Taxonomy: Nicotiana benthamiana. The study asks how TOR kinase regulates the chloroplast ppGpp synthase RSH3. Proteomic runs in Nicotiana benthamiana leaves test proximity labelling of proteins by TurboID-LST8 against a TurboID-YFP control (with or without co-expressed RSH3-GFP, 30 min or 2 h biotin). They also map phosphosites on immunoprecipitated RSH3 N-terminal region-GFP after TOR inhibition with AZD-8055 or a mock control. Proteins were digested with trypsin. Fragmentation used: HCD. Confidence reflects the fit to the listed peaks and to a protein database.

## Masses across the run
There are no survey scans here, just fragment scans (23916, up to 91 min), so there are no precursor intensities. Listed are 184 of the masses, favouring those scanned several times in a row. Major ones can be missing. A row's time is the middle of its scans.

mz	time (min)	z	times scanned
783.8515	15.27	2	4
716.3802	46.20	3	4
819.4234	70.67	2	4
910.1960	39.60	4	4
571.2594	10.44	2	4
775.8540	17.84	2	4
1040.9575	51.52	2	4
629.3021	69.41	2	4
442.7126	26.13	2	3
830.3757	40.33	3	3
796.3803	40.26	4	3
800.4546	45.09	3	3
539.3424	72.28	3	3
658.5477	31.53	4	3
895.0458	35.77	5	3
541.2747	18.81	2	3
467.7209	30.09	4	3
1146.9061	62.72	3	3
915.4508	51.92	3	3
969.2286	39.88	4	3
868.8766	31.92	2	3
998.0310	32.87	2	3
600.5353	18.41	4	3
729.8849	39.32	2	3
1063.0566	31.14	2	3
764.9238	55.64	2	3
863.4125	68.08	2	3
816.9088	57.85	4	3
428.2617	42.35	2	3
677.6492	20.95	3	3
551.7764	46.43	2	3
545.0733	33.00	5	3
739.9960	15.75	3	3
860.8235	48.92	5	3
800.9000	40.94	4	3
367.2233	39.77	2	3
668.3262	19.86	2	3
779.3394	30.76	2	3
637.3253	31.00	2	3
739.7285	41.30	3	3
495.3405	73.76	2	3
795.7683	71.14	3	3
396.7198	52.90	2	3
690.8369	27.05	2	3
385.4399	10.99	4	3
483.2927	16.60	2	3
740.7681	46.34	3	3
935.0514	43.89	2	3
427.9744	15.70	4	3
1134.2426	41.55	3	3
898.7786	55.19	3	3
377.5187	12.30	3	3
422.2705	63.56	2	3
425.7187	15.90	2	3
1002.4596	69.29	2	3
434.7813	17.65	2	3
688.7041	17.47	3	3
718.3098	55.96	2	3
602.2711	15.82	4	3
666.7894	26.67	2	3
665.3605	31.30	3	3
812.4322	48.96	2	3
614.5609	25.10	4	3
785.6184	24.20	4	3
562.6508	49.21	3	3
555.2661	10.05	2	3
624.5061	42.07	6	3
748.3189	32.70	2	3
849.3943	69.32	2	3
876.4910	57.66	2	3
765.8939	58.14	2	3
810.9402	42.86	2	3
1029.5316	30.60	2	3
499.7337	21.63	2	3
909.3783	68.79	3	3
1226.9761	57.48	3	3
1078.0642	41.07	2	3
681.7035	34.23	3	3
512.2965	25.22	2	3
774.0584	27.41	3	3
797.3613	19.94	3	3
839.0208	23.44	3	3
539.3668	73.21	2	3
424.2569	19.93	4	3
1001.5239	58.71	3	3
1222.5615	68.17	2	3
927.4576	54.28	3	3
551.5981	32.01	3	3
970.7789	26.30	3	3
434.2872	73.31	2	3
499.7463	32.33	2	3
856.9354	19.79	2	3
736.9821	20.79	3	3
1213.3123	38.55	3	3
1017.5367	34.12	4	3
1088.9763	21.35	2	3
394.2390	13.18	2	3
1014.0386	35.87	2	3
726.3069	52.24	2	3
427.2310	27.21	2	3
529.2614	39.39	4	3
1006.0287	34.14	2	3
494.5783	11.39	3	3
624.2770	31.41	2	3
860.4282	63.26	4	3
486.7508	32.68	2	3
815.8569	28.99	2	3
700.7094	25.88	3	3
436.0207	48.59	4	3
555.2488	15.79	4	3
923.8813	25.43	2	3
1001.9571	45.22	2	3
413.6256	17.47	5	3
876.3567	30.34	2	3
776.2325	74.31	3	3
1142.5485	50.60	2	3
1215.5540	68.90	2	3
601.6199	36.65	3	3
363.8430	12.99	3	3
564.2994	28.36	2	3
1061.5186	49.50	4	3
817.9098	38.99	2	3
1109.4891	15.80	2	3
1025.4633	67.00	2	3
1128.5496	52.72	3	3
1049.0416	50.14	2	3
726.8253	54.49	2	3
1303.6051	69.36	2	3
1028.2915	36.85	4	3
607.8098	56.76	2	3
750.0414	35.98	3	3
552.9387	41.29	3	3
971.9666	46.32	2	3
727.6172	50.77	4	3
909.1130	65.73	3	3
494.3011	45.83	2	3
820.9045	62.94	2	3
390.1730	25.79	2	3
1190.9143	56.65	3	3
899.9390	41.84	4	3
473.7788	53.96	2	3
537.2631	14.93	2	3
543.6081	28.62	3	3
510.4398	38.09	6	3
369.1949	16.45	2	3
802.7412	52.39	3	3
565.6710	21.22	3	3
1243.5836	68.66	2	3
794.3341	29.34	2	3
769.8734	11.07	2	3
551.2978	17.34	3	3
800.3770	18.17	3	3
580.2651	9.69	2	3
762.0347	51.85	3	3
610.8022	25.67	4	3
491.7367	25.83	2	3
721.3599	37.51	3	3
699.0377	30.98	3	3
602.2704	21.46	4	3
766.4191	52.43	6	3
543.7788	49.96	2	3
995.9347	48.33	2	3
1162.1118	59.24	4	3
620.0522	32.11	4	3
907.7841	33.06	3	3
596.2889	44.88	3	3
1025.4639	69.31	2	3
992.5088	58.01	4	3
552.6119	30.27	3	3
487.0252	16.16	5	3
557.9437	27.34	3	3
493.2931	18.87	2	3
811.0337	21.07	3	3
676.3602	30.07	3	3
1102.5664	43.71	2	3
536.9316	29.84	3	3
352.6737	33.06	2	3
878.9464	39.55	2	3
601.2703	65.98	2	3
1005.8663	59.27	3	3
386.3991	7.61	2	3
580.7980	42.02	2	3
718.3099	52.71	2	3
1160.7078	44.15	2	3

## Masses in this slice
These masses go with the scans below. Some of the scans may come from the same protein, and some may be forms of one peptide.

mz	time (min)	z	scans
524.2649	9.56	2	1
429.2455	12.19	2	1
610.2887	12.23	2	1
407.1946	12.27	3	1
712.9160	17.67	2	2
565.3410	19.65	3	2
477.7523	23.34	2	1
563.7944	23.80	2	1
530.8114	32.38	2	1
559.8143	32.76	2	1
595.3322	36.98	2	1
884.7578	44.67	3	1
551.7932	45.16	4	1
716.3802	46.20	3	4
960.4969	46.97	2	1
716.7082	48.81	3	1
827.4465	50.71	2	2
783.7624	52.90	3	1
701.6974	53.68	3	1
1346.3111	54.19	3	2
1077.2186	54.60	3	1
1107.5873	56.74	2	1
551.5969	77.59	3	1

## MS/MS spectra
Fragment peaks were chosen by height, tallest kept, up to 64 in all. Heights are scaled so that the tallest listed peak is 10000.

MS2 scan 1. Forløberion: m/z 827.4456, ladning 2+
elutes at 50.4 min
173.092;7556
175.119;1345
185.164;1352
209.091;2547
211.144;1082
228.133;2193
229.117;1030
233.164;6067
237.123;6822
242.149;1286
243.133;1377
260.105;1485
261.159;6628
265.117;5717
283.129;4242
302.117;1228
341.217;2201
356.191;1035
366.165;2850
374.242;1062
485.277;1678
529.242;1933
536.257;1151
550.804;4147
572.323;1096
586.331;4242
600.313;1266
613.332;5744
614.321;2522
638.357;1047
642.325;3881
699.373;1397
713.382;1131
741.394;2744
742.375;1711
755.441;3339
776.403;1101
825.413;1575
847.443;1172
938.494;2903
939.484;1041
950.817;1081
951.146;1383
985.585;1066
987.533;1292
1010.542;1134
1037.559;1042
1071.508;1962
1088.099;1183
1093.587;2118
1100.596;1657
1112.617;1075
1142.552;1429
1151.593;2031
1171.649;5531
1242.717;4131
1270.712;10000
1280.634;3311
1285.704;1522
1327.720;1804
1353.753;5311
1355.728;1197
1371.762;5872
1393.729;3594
Peak identities:
a2 233.164
internal LE 243.133
b2 261.159
y2-H2O 265.117
y2 283.129
y3-H2O 366.165
b3 374.242
b4-H2O 485.277
b9++ 550.804
b10++ 586.331
b5-NH3 600.313
b6-NH3 699.373
y7 825.413
y8 938.494
b8 985.585
y9 1037.559
b9 1100.596
y10 1151.593
b10 1171.649
a11 1242.717
b11 1270.712
y11 1280.634
b12-H2O 1353.753
b12 1371.762
y12 1393.729
Assignment: IFLENVIRDAVTYT, probability 99%
From: Histone H4 (LOC104249611, A0A1U7Z0C3, Nicotiana sylvestris)

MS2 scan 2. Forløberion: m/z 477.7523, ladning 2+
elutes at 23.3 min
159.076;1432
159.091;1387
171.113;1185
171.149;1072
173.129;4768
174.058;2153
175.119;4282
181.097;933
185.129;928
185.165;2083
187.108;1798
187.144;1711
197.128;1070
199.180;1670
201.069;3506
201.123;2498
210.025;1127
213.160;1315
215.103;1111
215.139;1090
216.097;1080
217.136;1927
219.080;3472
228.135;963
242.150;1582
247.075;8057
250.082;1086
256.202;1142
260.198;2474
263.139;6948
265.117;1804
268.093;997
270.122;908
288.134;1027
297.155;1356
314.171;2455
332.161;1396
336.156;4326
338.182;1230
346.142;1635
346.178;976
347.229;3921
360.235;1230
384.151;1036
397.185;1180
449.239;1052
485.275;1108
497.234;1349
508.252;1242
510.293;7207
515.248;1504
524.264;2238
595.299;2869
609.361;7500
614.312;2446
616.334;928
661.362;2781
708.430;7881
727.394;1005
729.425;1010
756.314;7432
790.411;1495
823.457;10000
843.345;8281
Peak identities:
a2 219.080
b2 247.075
y2 260.198
internal DVV 314.171
b3 346.142
y3 347.229
internal VVYS 449.239
y4 510.293
y5 609.361
y6 708.430
y7 823.457
Assignment: MDVVYSLK, probability 99%
From: a variant or close relative of Histone H4 (LOC104249611, A0A1U7Z0C3, Nicotiana sylvestris)

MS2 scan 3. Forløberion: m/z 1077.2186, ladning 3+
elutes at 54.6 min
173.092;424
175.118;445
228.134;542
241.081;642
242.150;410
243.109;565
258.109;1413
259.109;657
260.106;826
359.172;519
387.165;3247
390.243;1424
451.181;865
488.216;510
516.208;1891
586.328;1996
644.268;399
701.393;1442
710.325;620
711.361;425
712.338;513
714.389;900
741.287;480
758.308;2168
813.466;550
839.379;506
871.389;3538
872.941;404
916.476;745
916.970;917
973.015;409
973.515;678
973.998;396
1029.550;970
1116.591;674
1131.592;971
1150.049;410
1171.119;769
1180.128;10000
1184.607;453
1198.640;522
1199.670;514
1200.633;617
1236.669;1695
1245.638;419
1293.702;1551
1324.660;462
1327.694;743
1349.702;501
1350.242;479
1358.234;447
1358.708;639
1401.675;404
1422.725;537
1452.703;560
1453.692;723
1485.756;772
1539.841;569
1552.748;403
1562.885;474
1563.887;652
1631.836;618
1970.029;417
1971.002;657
Peak identities:
internal NL 228.134
internal QN 243.109
internal QE 258.109
b2 259.109
a3 359.172
b3 387.165
y3 390.243
a4 488.216
b4 516.208
y5-H2O 586.328
b5 644.268
y6 701.393
b6-NH3 741.287
b6 758.308
b7 871.389
y16++ 872.941
y17++ 916.476
y17++ 13C 916.970
y18++ 973.015
y18++ 13C 973.515
y19++ 1029.550
y21++ 1131.592
y22-H2O++ 1171.119
y22++ 1180.128
y23++ 1236.669
y11 1245.638
y24++ 1293.702
y12 1358.708
b13 1485.756
y15 1631.836
Assignment: [Gln->pyro-Glu]-QFQEQNLPGFLLSLSGELASEEKPVDSRK, probability 99%
From: Importin subunit beta-1-like (LOC104232625, A0A1U7X3B9, Nicotiana sylvestris)

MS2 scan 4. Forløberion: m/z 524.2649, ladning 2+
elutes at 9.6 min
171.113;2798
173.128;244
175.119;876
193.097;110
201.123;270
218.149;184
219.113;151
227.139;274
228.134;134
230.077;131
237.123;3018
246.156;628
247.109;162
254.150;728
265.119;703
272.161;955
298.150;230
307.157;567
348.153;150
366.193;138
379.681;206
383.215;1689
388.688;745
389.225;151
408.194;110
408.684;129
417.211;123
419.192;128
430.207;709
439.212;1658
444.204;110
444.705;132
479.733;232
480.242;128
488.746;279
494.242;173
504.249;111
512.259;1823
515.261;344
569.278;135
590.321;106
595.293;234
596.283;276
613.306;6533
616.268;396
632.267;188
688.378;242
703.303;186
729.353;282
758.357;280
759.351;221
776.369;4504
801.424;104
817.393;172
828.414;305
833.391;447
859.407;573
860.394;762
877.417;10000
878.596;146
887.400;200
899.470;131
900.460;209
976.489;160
Peak identities:
b2 171.113
internal VT-CO 173.128
y1 175.119
internal VT 201.123
internal TY-CO 237.123
y2 246.156
internal TY-H2O 247.109
b3-H2O 254.150
internal TY 265.119
b3 272.161
y5-H2O++ 298.150
y5++ 307.157
y3-NH3 366.193
y6-H2O++ 379.681
y3 383.215
y6++ 388.688
b4-H2O 417.211
y7-H2O++ 430.207
y7++ 439.212
y8++ 488.746
y4-H2O 494.242
y4 512.259
p-H2O++ 515.261
y5-H2O 595.293
y5-NH3 596.283
y5 613.306
y6-H2O 758.357
y6 776.369
y7-H2O 859.407
y7-NH3 860.394
y7 877.417
y8 976.489
Assignment: AVTYTEHAR, probability 99%
From: Histone H4 (LOC104249611, A0A1U7Z0C3, Nicotiana sylvestris)

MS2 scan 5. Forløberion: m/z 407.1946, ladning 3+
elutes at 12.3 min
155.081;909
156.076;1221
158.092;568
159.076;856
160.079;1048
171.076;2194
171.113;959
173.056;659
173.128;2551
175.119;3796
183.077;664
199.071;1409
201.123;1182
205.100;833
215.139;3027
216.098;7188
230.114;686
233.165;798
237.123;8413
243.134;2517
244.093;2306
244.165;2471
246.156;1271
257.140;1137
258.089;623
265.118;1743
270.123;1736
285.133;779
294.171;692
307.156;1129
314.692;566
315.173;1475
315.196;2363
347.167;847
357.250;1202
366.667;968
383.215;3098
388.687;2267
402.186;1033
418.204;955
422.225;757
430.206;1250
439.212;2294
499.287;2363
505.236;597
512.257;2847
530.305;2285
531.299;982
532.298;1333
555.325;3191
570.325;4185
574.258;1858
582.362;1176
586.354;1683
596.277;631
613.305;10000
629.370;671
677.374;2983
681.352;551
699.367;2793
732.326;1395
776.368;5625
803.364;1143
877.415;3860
Against scan 4, this peptide measures about 172.05 Da heavier. Recurring here: scan 4's y3, y4, y5, y5++, y6, y6++, y7 and y7++.
Peak identities:
y1-NH3 158.092
b1 173.056
y1 175.119
a2 216.098
b2 244.093
y2 246.156
y5++ 307.156
y3 383.215
y6++ 388.687
y7-H2O++ 430.206
y7++ 439.212
y4 512.257
y5-NH3 596.277
y5 613.305
y6 776.368
y7 877.415
Assignment: [Carbamidomethyl]-DAVTYTEHAR, probability 85% or D[Carbamidomethyl]AVTYTEHAR, probability 5%
Too few site-determining ions to place the modification firmly.
From: Histone H4 (LOC104249611, A0A1U7Z0C3, Nicotiana sylvestris)

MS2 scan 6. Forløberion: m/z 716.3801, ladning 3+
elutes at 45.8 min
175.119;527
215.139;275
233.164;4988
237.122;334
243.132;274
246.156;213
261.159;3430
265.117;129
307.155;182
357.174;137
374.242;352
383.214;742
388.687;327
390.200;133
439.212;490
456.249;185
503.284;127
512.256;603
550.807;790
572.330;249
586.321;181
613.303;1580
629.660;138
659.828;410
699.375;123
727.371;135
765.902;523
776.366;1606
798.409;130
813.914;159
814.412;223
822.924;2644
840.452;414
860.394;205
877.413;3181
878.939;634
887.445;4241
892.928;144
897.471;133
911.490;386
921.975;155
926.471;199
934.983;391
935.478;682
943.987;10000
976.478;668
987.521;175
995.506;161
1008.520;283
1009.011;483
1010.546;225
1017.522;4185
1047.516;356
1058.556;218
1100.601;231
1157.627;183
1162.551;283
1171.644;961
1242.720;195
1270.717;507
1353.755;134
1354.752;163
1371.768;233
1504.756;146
Against scan 1, this peptide measures about 493.24 Da heavier. The peaks in common include that scan's b2, b3, b9, b9++, b10, b10++, b11 and b12. Moved by the same mass: scan 1's y2 to 776.366 (y6 here).
Peak identities:
y1 175.119
internal LE-CO 215.139
a2 233.164
internal TY-CO 237.122
internal LE 243.132
y2 246.156
b2 261.159
internal TY 265.117
y5++ 307.155
internal LEN 357.174
b3 374.242
y3 383.214
y6++ 388.687
internal FLE 390.200
y7++ 439.212
b4 503.284
y4 512.256
b9++ 550.807
b10++ 586.321
y5 613.303
y16+++ 629.660
y11++ 659.828
b6-NH3 699.375
y13++ 765.902
y6 776.366
y14-H2O++ 813.914
y14-NH3++ 814.412
y14++ 822.924
y7-NH3 860.394
y7 877.413
y15-NH3++ 878.939
y15++ 887.445
y16-H2O++ 934.983
y16-NH3++ 935.478
y16++ 943.987
y8 976.478
y17-H2O++ 1008.520
y17-NH3++ 1009.011
y17++ 1017.522
y9 1047.516
b9 1100.601
y10 1162.551
b10 1171.644
a11 1242.720
b11 1270.717
b12-H2O 1353.755
b12-H2O 13C 1354.752
b12 1371.768
Assignment: IFLENVIRDAVTYTEHAR, probability 99%
From: Histone H4 (LOC104249611, A0A1U7Z0C3, Nicotiana sylvestris)

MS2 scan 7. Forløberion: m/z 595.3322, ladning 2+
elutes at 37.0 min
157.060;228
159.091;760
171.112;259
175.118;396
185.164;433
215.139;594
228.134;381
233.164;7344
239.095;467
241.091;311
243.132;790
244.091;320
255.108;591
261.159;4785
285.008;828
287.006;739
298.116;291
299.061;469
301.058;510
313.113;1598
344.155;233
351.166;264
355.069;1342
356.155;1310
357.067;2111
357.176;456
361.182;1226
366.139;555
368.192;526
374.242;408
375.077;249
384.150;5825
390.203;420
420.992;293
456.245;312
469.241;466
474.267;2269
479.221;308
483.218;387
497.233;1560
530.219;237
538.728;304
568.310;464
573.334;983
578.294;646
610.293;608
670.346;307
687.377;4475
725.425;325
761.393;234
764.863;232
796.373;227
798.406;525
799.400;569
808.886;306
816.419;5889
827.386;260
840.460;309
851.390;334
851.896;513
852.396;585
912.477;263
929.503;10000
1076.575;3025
Relative to scan 1, this peptide measures about 464.23 Da lighter. Shared peaks include scan 1's b2 and b3. Shifted by that mass: that scan's y7 to 361.182 (y3 here), y8 to 474.267 (y4 here), y9 to 573.334 (y5 here), y10 to 687.377 (y6 here), y11 to 816.419 (y7 here).
Peak identities:
internal LE-CO 215.139
a2 233.164
internal LE 243.132
internal EN 244.091
b2 261.159
y3-NH3 344.155
internal LEN 357.176
y3 361.182
b3 374.242
internal FLE 390.203
y8-H2O++ 456.245
y4 474.267
y5 573.334
y6-NH3 670.346
y6 687.377
y7-H2O 798.406
y7-NH3 799.400
y7 816.419
y8-NH3 912.477
y8 929.503
y9 1076.575
Assignment: IFLENVIRDA, probability 99%
From: Histone H4 (LOC104249611, A0A1U7Z0C3, Nicotiana sylvestris)

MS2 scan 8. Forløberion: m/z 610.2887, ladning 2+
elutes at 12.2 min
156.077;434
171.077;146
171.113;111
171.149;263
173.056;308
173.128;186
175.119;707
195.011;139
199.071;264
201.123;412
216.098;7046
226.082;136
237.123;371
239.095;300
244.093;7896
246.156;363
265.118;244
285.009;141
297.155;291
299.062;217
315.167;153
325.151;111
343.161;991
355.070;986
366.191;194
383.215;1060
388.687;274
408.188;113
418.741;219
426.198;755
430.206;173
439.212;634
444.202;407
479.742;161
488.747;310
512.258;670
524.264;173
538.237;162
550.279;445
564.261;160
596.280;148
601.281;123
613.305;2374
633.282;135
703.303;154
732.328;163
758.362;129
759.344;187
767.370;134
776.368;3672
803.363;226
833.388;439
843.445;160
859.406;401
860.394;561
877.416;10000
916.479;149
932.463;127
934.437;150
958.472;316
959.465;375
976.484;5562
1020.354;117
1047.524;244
The same neutral mass as scan 5, in a different charge state and at about the same time. Shared peaks include that scan's y2, y3, y4, y5, y6, y6++, y7 and y7++.
Peak identities:
internal AV 171.113
b1 173.056
internal VT-CO 173.128
y1 175.119
internal VT 201.123
a2 216.098
b2-H2O 226.082
internal TY-CO 237.123
b2 244.093
y2 246.156
internal TY 265.118
a3 315.167
b3-H2O 325.151
b3 343.161
y3-NH3 366.191
y3 383.215
y6++ 388.687
b4-H2O 426.198
y7-H2O++ 430.206
y7++ 439.212
y8-H2O++ 479.742
y8++ 488.747
y4 512.258
y9++ 524.264
y5-NH3 596.280
p-H2O++ 601.281
y5 613.305
y6-H2O 758.362
y6-NH3 759.344
y6 776.368
y7-H2O 859.406
y7-NH3 860.394
y7 877.416
y8-H2O 958.472
y8-NH3 959.465
y8 976.484
y9 1047.524
Assignment: [Carbamidomethyl]-DAVTYTEHAR, probability 60% or D[Carbamidomethyl]AVTYTEHAR, probability 30%
Too few site-determining ions to place the modification firmly.
From: Histone H4 (LOC104249611, A0A1U7Z0C3, Nicotiana sylvestris)

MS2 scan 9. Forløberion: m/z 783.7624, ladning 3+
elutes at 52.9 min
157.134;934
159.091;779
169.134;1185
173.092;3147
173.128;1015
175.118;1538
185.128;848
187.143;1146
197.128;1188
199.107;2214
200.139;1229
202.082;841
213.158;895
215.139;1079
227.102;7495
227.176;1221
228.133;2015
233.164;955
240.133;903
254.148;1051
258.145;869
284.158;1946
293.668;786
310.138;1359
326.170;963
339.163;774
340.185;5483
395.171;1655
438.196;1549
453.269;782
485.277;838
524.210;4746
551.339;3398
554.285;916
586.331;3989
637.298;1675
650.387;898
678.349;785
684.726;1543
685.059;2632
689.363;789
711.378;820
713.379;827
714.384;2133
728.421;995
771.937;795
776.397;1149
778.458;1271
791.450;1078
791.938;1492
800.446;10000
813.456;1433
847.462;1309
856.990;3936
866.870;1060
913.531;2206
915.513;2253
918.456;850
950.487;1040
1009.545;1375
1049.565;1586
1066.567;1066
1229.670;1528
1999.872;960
Peak identities:
imm W 159.091
internal IGS-H2O 240.133
internal IGS 258.145
internal PEL 340.185
b3 395.171
internal PELI 453.269
b4 524.210
b5 637.298
y6 650.387
y19+++ 684.726
y19+++ 13C 685.059
y13++ 728.421
y14++ 771.937
y7 778.458
y15-H2O++ 791.450
y15-NH3++ 791.938
y15++ 800.446
y16++ 856.990
y17++ 913.531
y8 915.513
y11 1229.670
Assignment: [Gln->pyro-Glu]-QWPELIGSLLSNIHQVPAHVK, probability 99%
From: Importin subunit beta-1-like (LOC104232625, A0A1U7X3B9, Nicotiana sylvestris)

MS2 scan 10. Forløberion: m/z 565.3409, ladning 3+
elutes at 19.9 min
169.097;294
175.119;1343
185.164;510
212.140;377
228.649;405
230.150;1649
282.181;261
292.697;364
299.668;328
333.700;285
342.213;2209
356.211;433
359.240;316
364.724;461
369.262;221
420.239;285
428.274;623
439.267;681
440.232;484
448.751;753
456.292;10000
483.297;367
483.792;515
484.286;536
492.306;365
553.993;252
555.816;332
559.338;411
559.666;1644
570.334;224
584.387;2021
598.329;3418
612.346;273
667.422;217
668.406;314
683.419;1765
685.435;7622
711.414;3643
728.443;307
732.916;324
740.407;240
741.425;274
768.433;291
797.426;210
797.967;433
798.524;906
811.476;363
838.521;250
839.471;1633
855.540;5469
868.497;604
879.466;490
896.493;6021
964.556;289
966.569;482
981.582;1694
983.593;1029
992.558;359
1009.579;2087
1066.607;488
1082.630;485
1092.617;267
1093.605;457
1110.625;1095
Peak identities:
internal PA 169.097
y1 175.119
a2 185.164
internal TK-H2O 212.140
y4++ 228.649
internal TK 230.150
internal PAI 282.181
y5++ 292.697
b5++ 299.668
y3-NH3 342.213
b6++ 356.211
y3 359.240
b3 369.262
b7++ 420.239
y8++ 428.274
y4-NH3 439.267
b8++ 448.751
y4 456.292
y9-H2O++ 483.297
y9-NH3++ 483.792
b4 484.286
y9++ 492.306
b10++ 555.816
p-H2O+++ 559.338
p-NH3+++ 559.666
a5 570.334
y5 584.387
b5 598.329
y6-H2O 667.422
y6-NH3 668.406
a6 683.419
y6 685.435
b6 711.414
y13-NH3++ 732.916
y13++ 741.425
y14++ 797.967
y7 798.524
a7 811.476
y8-NH3 838.521
b7 839.471
y8 855.540
a8 868.497
b8-NH3 879.466
b8 896.493
y9-NH3 966.569
a9 981.582
y9 983.593
b9-NH3 992.558
b9 1009.579
a10 1082.630
b10-H2O 1092.617
b10-NH3 1093.605
b10 1110.625
Assignment: VLRDNIQGITKPAIR, probability 99%
From: Histone H4 (LOC104249611, A0A1U7Z0C3, Nicotiana sylvestris)

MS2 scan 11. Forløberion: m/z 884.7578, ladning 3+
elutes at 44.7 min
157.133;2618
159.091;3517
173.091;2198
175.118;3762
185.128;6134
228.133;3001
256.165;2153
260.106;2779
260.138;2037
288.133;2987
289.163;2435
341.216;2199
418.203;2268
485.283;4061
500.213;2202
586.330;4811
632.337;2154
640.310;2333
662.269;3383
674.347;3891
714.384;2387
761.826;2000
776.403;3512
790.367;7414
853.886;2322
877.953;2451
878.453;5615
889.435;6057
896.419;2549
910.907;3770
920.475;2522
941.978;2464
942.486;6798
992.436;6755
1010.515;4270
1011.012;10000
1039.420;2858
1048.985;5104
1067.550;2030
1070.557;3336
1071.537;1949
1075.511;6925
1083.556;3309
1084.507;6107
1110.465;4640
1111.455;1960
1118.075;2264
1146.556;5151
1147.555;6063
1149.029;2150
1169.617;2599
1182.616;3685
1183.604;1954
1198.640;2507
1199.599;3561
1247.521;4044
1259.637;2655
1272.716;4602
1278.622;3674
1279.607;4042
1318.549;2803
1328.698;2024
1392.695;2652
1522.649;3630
Peak identities:
a2 157.133
y1 175.118
b2 185.128
b3 256.165
y13++ 761.826
y15++ 853.886
y16++ 910.907
y17++ 992.436
y8 1039.420
y18++ 1048.985
y19++ 1084.507
y9 1110.465
b12-H2O 1169.617
y10 1247.521
y11 1318.549
y13 1522.649
Assignment: LAATQALYNALGFAHANFNNDMER, probability 99%
From: Importin subunit beta-1-like (LOC104232625, A0A1U7X3B9, Nicotiana sylvestris)

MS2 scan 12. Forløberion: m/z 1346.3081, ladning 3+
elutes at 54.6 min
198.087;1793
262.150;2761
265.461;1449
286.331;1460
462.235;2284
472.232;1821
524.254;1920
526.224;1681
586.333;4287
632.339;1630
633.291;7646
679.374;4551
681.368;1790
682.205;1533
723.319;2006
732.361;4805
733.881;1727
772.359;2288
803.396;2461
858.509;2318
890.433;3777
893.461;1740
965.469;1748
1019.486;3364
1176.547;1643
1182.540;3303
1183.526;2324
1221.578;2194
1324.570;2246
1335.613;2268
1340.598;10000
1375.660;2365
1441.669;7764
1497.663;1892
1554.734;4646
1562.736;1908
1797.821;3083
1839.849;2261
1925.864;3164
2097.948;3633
Peak identities: -
Assignment: unknown

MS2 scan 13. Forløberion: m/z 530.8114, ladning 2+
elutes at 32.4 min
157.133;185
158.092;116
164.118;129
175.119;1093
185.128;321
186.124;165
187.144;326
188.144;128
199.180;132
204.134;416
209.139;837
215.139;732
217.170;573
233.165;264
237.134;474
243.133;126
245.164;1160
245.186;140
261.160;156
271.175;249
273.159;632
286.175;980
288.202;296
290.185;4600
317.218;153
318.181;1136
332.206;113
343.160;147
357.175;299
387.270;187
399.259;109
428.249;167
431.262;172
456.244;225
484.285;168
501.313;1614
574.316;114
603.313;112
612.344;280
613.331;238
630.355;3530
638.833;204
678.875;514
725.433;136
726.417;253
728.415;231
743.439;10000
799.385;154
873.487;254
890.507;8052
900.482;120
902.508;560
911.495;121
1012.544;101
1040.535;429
Peak identities:
y1-NH3 158.092
y1 175.119
internal LE-CO 215.139
internal FL-CO 233.165
internal LE 243.133
internal FL 261.160
y2-NH3 271.175
y2 288.202
a2 290.185
b2 318.181
internal ENV 343.160
internal LEN 357.175
y3 387.270
b3 431.262
internal LENV 456.244
y4-NH3 484.285
y4 501.313
y5-H2O 612.344
y5-NH3 613.331
y5 630.355
y6-H2O 725.433
y6-NH3 726.417
y6 743.439
y7-NH3 873.487
y7 890.507
Assignment: [Carbamidomethyl]-IFLENVIR, probability 85% or something unlisted, probability 15%
From: Histone H4 (LOC104249611, A0A1U7Z0C3, Nicotiana sylvestris)

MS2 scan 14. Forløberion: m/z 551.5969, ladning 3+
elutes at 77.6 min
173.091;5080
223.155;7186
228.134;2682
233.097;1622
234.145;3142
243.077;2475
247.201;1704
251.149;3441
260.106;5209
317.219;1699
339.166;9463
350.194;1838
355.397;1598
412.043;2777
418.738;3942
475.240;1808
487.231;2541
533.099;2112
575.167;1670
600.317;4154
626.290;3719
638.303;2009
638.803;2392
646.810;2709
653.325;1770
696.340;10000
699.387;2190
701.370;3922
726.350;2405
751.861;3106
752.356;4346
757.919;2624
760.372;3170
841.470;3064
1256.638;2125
Peak identities: -
Assignment: unassigned

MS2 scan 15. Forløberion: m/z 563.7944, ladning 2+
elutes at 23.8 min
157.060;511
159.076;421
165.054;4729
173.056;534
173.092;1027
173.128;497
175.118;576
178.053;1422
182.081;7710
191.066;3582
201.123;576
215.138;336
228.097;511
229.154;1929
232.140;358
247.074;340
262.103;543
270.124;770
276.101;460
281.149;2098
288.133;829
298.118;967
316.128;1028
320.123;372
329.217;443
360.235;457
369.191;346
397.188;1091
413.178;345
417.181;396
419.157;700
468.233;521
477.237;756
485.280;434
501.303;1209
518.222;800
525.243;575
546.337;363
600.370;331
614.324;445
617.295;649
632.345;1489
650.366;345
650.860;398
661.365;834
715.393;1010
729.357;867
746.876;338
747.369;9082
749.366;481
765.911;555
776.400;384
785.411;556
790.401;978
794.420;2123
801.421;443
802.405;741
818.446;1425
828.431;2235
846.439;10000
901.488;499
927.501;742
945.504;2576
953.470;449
Peak identities:
internal TA 173.092
internal TV-CO 173.128
y1 182.081
internal TV 201.123
internal MD 247.074
y2 281.149
b3 329.217
internal AMDV 417.181
internal TAMD 419.157
y4-H2O 477.237
b5 501.303
b6 632.345
b7-H2O 729.357
b7 747.369
a8 818.446
b8-H2O 828.431
b8 846.439
b9-H2O 927.501
b9 945.504
Assignment: KTVTAMDVVY, probability 99%
From: Histone H4 (LOC104249611, A0A1U7Z0C3, Nicotiana sylvestris)

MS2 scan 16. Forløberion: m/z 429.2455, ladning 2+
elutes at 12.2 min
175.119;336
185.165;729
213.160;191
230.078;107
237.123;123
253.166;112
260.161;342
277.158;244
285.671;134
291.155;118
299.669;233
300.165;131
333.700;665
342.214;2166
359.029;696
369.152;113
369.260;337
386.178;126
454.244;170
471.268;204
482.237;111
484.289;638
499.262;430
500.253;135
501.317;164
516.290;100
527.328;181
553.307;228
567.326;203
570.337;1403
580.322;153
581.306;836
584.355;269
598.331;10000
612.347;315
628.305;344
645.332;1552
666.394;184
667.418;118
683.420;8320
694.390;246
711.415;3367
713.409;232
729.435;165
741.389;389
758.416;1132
Against scan 10, the neutral mass is about 836.52 Da lighter. The peaks in common include scan 10's b3, b4, b5, b5++ and b6.
Peak identities:
a2 185.165
b2 213.160
internal DN 230.078
y2 260.161
b5-NH3++ 291.155
b5++ 299.669
b3 369.260
internal RDN 386.178
b4 484.289
internal LRDN 499.262
a5 570.337
b5-H2O 580.322
b5-NH3 581.306
b5 598.331
y5-NH3 628.305
y5 645.332
a6 683.420
b6-NH3 694.390
b6 711.415
y6-NH3 741.389
y6 758.416
Assignment: VLRDNIQ, probability 99%
From: Histone H4 (LOC104249611, A0A1U7Z0C3, Nicotiana sylvestris)

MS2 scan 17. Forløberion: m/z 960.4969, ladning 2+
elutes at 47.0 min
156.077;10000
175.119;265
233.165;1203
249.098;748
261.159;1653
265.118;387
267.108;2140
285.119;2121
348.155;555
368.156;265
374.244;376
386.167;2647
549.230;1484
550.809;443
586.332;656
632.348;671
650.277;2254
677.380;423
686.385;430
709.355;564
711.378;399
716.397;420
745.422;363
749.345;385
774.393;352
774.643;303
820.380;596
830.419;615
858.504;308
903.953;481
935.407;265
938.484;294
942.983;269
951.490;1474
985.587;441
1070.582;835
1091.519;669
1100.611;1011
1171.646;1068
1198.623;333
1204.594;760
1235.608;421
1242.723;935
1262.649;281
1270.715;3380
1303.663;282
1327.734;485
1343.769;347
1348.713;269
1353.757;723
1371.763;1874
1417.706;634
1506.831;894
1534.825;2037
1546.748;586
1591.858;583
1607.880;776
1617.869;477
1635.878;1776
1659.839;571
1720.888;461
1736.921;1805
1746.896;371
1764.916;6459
Compared with scan 6, the neutral mass is about 227.14 Da lighter. Shared peaks include that scan's b2, b3, b9, b9++, b10, b10++, b11 and b12. Moved by the same mass: scan 6's y3 to 156.077 (y1 here), y4 to 285.119 (y2 here), y5 to 386.167 (y3 here), y6 to 549.230 (y4 here), y7 to 650.277 (y5 here).
Peak identities:
y1 156.077
a2 233.165
b2 261.159
internal TY 265.118
y2-H2O 267.108
y2 285.119
y3-H2O 368.156
b3 374.244
y3 386.167
y4 549.230
b9++ 550.809
b10++ 586.332
y5 650.277
b12-H2O++ 677.380
b12++ 686.385
y12++ 709.355
b6 716.397
y6 749.345
y7 820.380
y14++ 830.419
y15++ 903.953
y8 935.407
p-H2O++ 951.490
b8 985.587
y9 1091.519
b9 1100.611
b10 1171.646
y10 1204.594
a11 1242.723
b11 1270.715
y11 1303.663
a12 1343.769
b12-H2O 1353.757
b12 1371.763
y12 1417.706
a13 1506.831
b13 1534.825
y13 1546.748
a14 1607.880
b14-H2O 1617.869
b14 1635.878
y14 1659.839
a15 1736.921
b15-H2O 1746.896
b15 1764.916
Assignment: IFLENVIRDAVTYTEH, probability 99%
From: Histone H4 (LOC104249611, A0A1U7Z0C3, Nicotiana sylvestris)

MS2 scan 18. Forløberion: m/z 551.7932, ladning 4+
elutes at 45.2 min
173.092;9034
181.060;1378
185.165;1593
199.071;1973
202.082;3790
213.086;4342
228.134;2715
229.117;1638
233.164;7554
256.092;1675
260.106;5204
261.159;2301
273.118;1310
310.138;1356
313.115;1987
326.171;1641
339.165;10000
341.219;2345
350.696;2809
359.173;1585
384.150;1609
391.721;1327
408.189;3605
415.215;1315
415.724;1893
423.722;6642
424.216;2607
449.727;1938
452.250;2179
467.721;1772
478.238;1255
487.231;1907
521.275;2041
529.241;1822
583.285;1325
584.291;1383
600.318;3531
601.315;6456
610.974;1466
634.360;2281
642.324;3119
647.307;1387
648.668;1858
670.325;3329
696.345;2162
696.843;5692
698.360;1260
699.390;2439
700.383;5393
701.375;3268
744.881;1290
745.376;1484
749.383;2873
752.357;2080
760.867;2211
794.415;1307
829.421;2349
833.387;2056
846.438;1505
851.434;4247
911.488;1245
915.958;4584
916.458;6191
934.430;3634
Against scan 6, this peptide measures about 57.03 Da heavier. Recurring here: scan 6's b2. Moved by the same mass, divided by the ion's charge: scan 6's y5 to 670.325, y6 to 833.387, y7 to 934.430, y7++ to 467.721, y13++ to 794.415.
Peak identities:
a2 233.164
b2 261.159
y6-H2O++ 408.189
y7++ 467.721
y15+++ 610.974
y16+++ 648.668
y5 670.325
y12++ 744.881
y12++ 13C 745.376
y13++ 794.415
y6 833.387
y14++ 851.434
y15++ 915.958
y15++ 13C 916.458
y7 934.430
Assignment: IFLENVIRDAVTYTEH[Carbamidomethyl]AR, probability 60% or IFLENVIRDAVTYTE[Carbamidomethyl]HAR, probability 10% or something unlisted, probability 30%
Too few site-determining ions to place the modification firmly.
From: Histone H4 (LOC104249611, A0A1U7Z0C3, Nicotiana sylvestris), if the peptide is right

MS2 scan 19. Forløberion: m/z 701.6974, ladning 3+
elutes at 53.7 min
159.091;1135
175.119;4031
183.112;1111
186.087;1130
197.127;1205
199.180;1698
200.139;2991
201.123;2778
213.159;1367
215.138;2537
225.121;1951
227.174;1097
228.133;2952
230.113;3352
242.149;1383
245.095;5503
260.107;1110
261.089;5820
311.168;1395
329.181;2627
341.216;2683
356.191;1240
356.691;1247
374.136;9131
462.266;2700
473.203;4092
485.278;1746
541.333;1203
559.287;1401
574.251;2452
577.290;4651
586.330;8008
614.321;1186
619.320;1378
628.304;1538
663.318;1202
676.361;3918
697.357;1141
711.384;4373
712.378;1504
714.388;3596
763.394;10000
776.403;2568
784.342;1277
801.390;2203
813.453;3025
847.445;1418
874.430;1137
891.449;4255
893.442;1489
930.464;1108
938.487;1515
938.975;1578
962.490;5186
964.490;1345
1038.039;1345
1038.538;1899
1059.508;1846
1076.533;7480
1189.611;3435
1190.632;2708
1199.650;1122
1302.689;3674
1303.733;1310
Peak identities:
y1 175.119
internal VT-H2O 183.112
internal NA 186.087
internal LL-CO 199.180
internal QV-CO 200.139
internal VT 201.123
internal VL 213.159
internal LL 227.174
internal QV 228.133
internal TQ 230.113
b2 245.095
internal ME 261.089
internal VTQ-H2O 311.168
internal VTQ 329.181
internal QVL 341.216
b3 374.136
y4 462.266
b4 473.203
y5-H2O 559.287
b5 574.251
y5 577.290
y6 676.361
y7 763.394
b7-NH3 784.342
b7 801.390
y8-NH3 874.430
y8 891.449
y9 962.490
y10-NH3 1059.508
y10 1076.533
y11 1189.611
y12 1302.689
Assignment: [Acetyl]-AMEVTQVLLNAQSVDSTVR, probability 99%
From: Importin subunit beta-1-like (LOC104232625, A0A1U7X3B9, Nicotiana sylvestris)

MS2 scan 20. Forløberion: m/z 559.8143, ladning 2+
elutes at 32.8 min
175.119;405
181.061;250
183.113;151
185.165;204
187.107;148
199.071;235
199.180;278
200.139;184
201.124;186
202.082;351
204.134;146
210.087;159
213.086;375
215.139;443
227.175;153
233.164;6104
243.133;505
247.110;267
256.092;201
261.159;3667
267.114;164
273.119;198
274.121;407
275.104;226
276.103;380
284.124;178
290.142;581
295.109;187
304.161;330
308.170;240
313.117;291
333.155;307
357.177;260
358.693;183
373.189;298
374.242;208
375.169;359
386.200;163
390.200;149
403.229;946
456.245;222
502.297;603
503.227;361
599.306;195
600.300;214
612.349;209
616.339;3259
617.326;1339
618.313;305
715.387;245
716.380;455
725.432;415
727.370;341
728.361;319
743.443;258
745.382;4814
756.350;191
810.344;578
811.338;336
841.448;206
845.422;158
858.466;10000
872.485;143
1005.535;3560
Against scan 7, the neutral mass is about 71.04 Da lighter. Recurring here: scan 7's b2 and b3. Moved by the same mass: scan 7's y3 to 290.142 (y2 here), y4 to 403.229 (y3 here), y5 to 502.297 (y4 here), y6 to 616.339 (y5 here), y7 to 745.382 (y6 here).
Peak identities:
internal LE-CO 215.139
a2 233.164
internal LE 243.133
b2 261.159
y2-NH3 273.119
y2 290.142
internal LEN 357.177
b3 374.242
y3-NH3 386.200
internal FLE 390.200
y3 403.229
internal LENV 456.245
y4 502.297
b5-NH3 600.300
y5 616.339
b5 617.326
y6-H2O 727.370
y6-NH3 728.361
y6 745.382
y7 858.466
y8 1005.535
Assignment: IFLENVIRD, probability 99%
From: Histone H4 (LOC104249611, A0A1U7Z0C3, Nicotiana sylvestris)

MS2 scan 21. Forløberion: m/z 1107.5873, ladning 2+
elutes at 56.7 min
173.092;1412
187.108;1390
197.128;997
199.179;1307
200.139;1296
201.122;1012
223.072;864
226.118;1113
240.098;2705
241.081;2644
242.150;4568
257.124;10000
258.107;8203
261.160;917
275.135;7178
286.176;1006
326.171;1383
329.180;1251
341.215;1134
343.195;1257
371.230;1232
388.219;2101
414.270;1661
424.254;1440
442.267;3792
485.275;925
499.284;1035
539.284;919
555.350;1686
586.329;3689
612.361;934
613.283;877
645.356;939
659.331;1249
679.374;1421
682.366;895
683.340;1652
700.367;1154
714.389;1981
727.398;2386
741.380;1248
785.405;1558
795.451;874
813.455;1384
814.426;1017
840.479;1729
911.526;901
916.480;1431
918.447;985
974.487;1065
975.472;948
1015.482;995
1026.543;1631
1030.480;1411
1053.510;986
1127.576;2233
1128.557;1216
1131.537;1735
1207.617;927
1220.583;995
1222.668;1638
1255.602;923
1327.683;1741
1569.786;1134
Peak identities:
b2 173.092
internal AIG 242.150
y2-H2O 257.124
y2-NH3 258.107
y2 275.135
b3 286.176
internal AGSL 329.180
internal AIGV 341.215
b4 343.195
internal GSLI 371.230
y3 388.219
a5 414.270
b5-H2O 424.254
b5 442.267
b6 555.350
b7 612.361
y6 645.356
b8 727.398
b9 840.479
b10 911.526
y10 974.487
b11 1026.543
b12 1127.576
b13-H2O 1222.668
Assignment: TAIGVLGDLADTLGSNAGSLIQQ, probability 99%
From: Importin subunit beta-1-like (LOC104232625, A0A1U7X3B9, Nicotiana sylvestris)

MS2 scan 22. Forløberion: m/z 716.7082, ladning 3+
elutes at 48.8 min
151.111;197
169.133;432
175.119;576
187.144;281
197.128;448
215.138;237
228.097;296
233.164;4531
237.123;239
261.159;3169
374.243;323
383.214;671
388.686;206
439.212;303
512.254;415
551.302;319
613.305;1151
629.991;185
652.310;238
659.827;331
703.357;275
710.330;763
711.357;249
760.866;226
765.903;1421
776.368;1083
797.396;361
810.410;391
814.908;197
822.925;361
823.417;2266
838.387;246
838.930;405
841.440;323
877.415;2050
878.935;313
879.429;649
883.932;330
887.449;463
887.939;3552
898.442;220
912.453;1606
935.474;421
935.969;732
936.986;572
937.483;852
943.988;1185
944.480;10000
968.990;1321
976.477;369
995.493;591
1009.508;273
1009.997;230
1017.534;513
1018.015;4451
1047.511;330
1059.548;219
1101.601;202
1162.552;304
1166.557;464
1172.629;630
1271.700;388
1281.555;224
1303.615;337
Against scan 6, the neutral mass is about 0.98 Da heavier. The peaks in common include scan 6's y6++, y7, y7++, y8, y9, y10, y11++ and y13++. Moved by the same mass, divided by the ion's charge: that scan's b9 to 1101.601, b9++ to 551.302, b10 to 1172.629, b11 to 1271.700, y14++ to 823.417.
Peak identities:
y1 175.119
a2 233.164
b2 261.159
b3 374.243
y3 383.214
y6++ 388.686
y7++ 439.212
y4 512.254
b9++ 551.302
y5 613.305
y16+++ 629.991
y11++ 659.827
y13++ 765.903
y6 776.368
y14-NH3++ 814.908
y14++ 823.417
y7 877.415
y15-H2O++ 878.935
y15-NH3++ 879.429
y15++ 887.939
y16-H2O++ 935.474
y16-NH3++ 935.969
y16++ 944.480
y8 976.477
y17-NH3++ 1009.508
y17++ 1018.015
y9 1047.511
b9 1101.601
y10 1162.552
b10 1172.629
b11 1271.700
Assignment: IFLEN[Deamidated]VIRDAVTYTEHAR, probability 99%
From: Histone H4 (LOC104249611, A0A1U7Z0C3, Nicotiana sylvestris)

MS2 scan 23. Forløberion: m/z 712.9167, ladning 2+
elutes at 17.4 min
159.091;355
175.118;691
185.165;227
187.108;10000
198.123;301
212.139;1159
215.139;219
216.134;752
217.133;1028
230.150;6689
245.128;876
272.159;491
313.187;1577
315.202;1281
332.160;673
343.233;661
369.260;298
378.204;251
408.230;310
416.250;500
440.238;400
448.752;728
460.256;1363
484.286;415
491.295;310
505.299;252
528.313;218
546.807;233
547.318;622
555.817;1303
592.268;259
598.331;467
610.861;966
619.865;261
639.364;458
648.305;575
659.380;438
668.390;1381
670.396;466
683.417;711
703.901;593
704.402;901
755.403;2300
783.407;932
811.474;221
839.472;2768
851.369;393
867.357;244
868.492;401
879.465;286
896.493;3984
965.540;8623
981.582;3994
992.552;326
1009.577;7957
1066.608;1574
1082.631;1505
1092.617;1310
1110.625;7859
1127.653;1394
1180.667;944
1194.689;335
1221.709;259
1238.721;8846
Relative to scan 10, the neutral mass is about 269.18 Da lighter. The peaks in common include that scan's b4, b5, b7, b8, b8++, b9, b10 and b10++. Shifted by that mass: scan 10's y4 to 187.108 (y2 here), y5 to 315.202 (y3 here), y6 to 416.250 (y4 here).
Peak identities:
a2 185.165
y2 187.108
internal TK-H2O 212.139
internal IT 215.139
internal TK 230.150
internal GIT 272.159
y3 315.202
internal ITK 343.233
b3 369.260
y4 416.250
b8-NH3++ 440.238
b8++ 448.752
b4 484.286
b10-H2O++ 546.807
b10++ 555.817
b5 598.331
b11-H2O++ 610.861
b11++ 619.865
b12-H2O++ 659.380
b12++ 668.390
p-NH3++ 704.402
a7 811.474
b7 839.472
b8-NH3 879.465
b8 896.493
a9 981.582
b9-NH3 992.552
b9 1009.577
a10 1082.631
b10-H2O 1092.617
b10 1110.625
b11 1238.721
Assignment: VLRDNIQGITKPA, probability 99%
From: Histone H4 (LOC104249611, A0A1U7Z0C3, Nicotiana sylvestris)

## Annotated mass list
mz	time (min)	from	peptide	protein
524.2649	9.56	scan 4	AVTYTEHAR	Histone H4 (A0A1U7Z0C3)
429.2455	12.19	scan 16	VLRDNIQ	Histone H4 (A0A1U7Z0C3)
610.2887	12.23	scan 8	[Carbamidomethyl]-DAVTYTEHAR (site uncertain)	Histone H4 (A0A1U7Z0C3)
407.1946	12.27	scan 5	[Carbamidomethyl]-DAVTYTEHAR (site uncertain)	Histone H4 (A0A1U7Z0C3)
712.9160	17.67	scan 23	VLRDNIQGITKPA	Histone H4 (A0A1U7Z0C3)
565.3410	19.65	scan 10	VLRDNIQGITKPAIR	Histone H4 (A0A1U7Z0C3)
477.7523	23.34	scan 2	MDVVYSLK	a variant or close relative of Histone H4 (A0A1U7Z0C3)
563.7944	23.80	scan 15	KTVTAMDVVY	Histone H4 (A0A1U7Z0C3)
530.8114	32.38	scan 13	[Carbamidomethyl]-IFLENVIR	Histone H4 (A0A1U7Z0C3)
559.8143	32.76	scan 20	IFLENVIRD	Histone H4 (A0A1U7Z0C3)
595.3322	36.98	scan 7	IFLENVIRDA	Histone H4 (A0A1U7Z0C3)
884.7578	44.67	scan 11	LAATQALYNALGFAHANFNNDMER	Importin subunit beta-1-like (A0A1U7X3B9)
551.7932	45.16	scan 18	IFLENVIRDAVTYTEH[Carbamidomethyl]AR (uncertain)	Histone H4 (A0A1U7Z0C3), if the peptide is right
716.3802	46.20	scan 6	IFLENVIRDAVTYTEHAR	Histone H4 (A0A1U7Z0C3)
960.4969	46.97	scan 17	IFLENVIRDAVTYTEH	Histone H4 (A0A1U7Z0C3)
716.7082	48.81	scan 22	IFLEN[Deamidated]VIRDAVTYTEHAR	Histone H4 (A0A1U7Z0C3)
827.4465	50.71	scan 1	IFLENVIRDAVTYT	Histone H4 (A0A1U7Z0C3)
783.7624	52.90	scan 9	[Gln->pyro-Glu]-QWPELIGSLLSNIHQVPAHVK	Importin subunit beta-1-like (A0A1U7X3B9)
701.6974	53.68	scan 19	[Acetyl]-AMEVTQVLLNAQSVDSTVR	Importin subunit beta-1-like (A0A1U7X3B9)
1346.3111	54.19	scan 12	unknown	-
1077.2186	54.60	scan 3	[Gln->pyro-Glu]-QFQEQNLPGFLLSLSGELASEEKPVDSRK	Importin subunit beta-1-like (A0A1U7X3B9)
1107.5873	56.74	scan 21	TAIGVLGDLADTLGSNAGSLIQQ	Importin subunit beta-1-like (A0A1U7X3B9)
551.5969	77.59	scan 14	unknown	-

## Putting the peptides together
- Scans 1, 2, 4, 5, 6, 7, 8, 10, 13, 15, 16, 17, 20, 22 and 23: 13 peptides of Histone H4 (LOC104249611, A0A1U7Z0C3, Nicotiana sylvestris) or of its close relatives. Scan 18 may belong here too.
- Scans 3, 9, 11, 19 and 21: 5 peptides of Importin subunit beta-1-like (LOC104232625, A0A1U7X3B9, Nicotiana sylvestris). These scans cover residues 2-20, 29-57, 128-148, 194-217 and 813-835 of its 871 residues.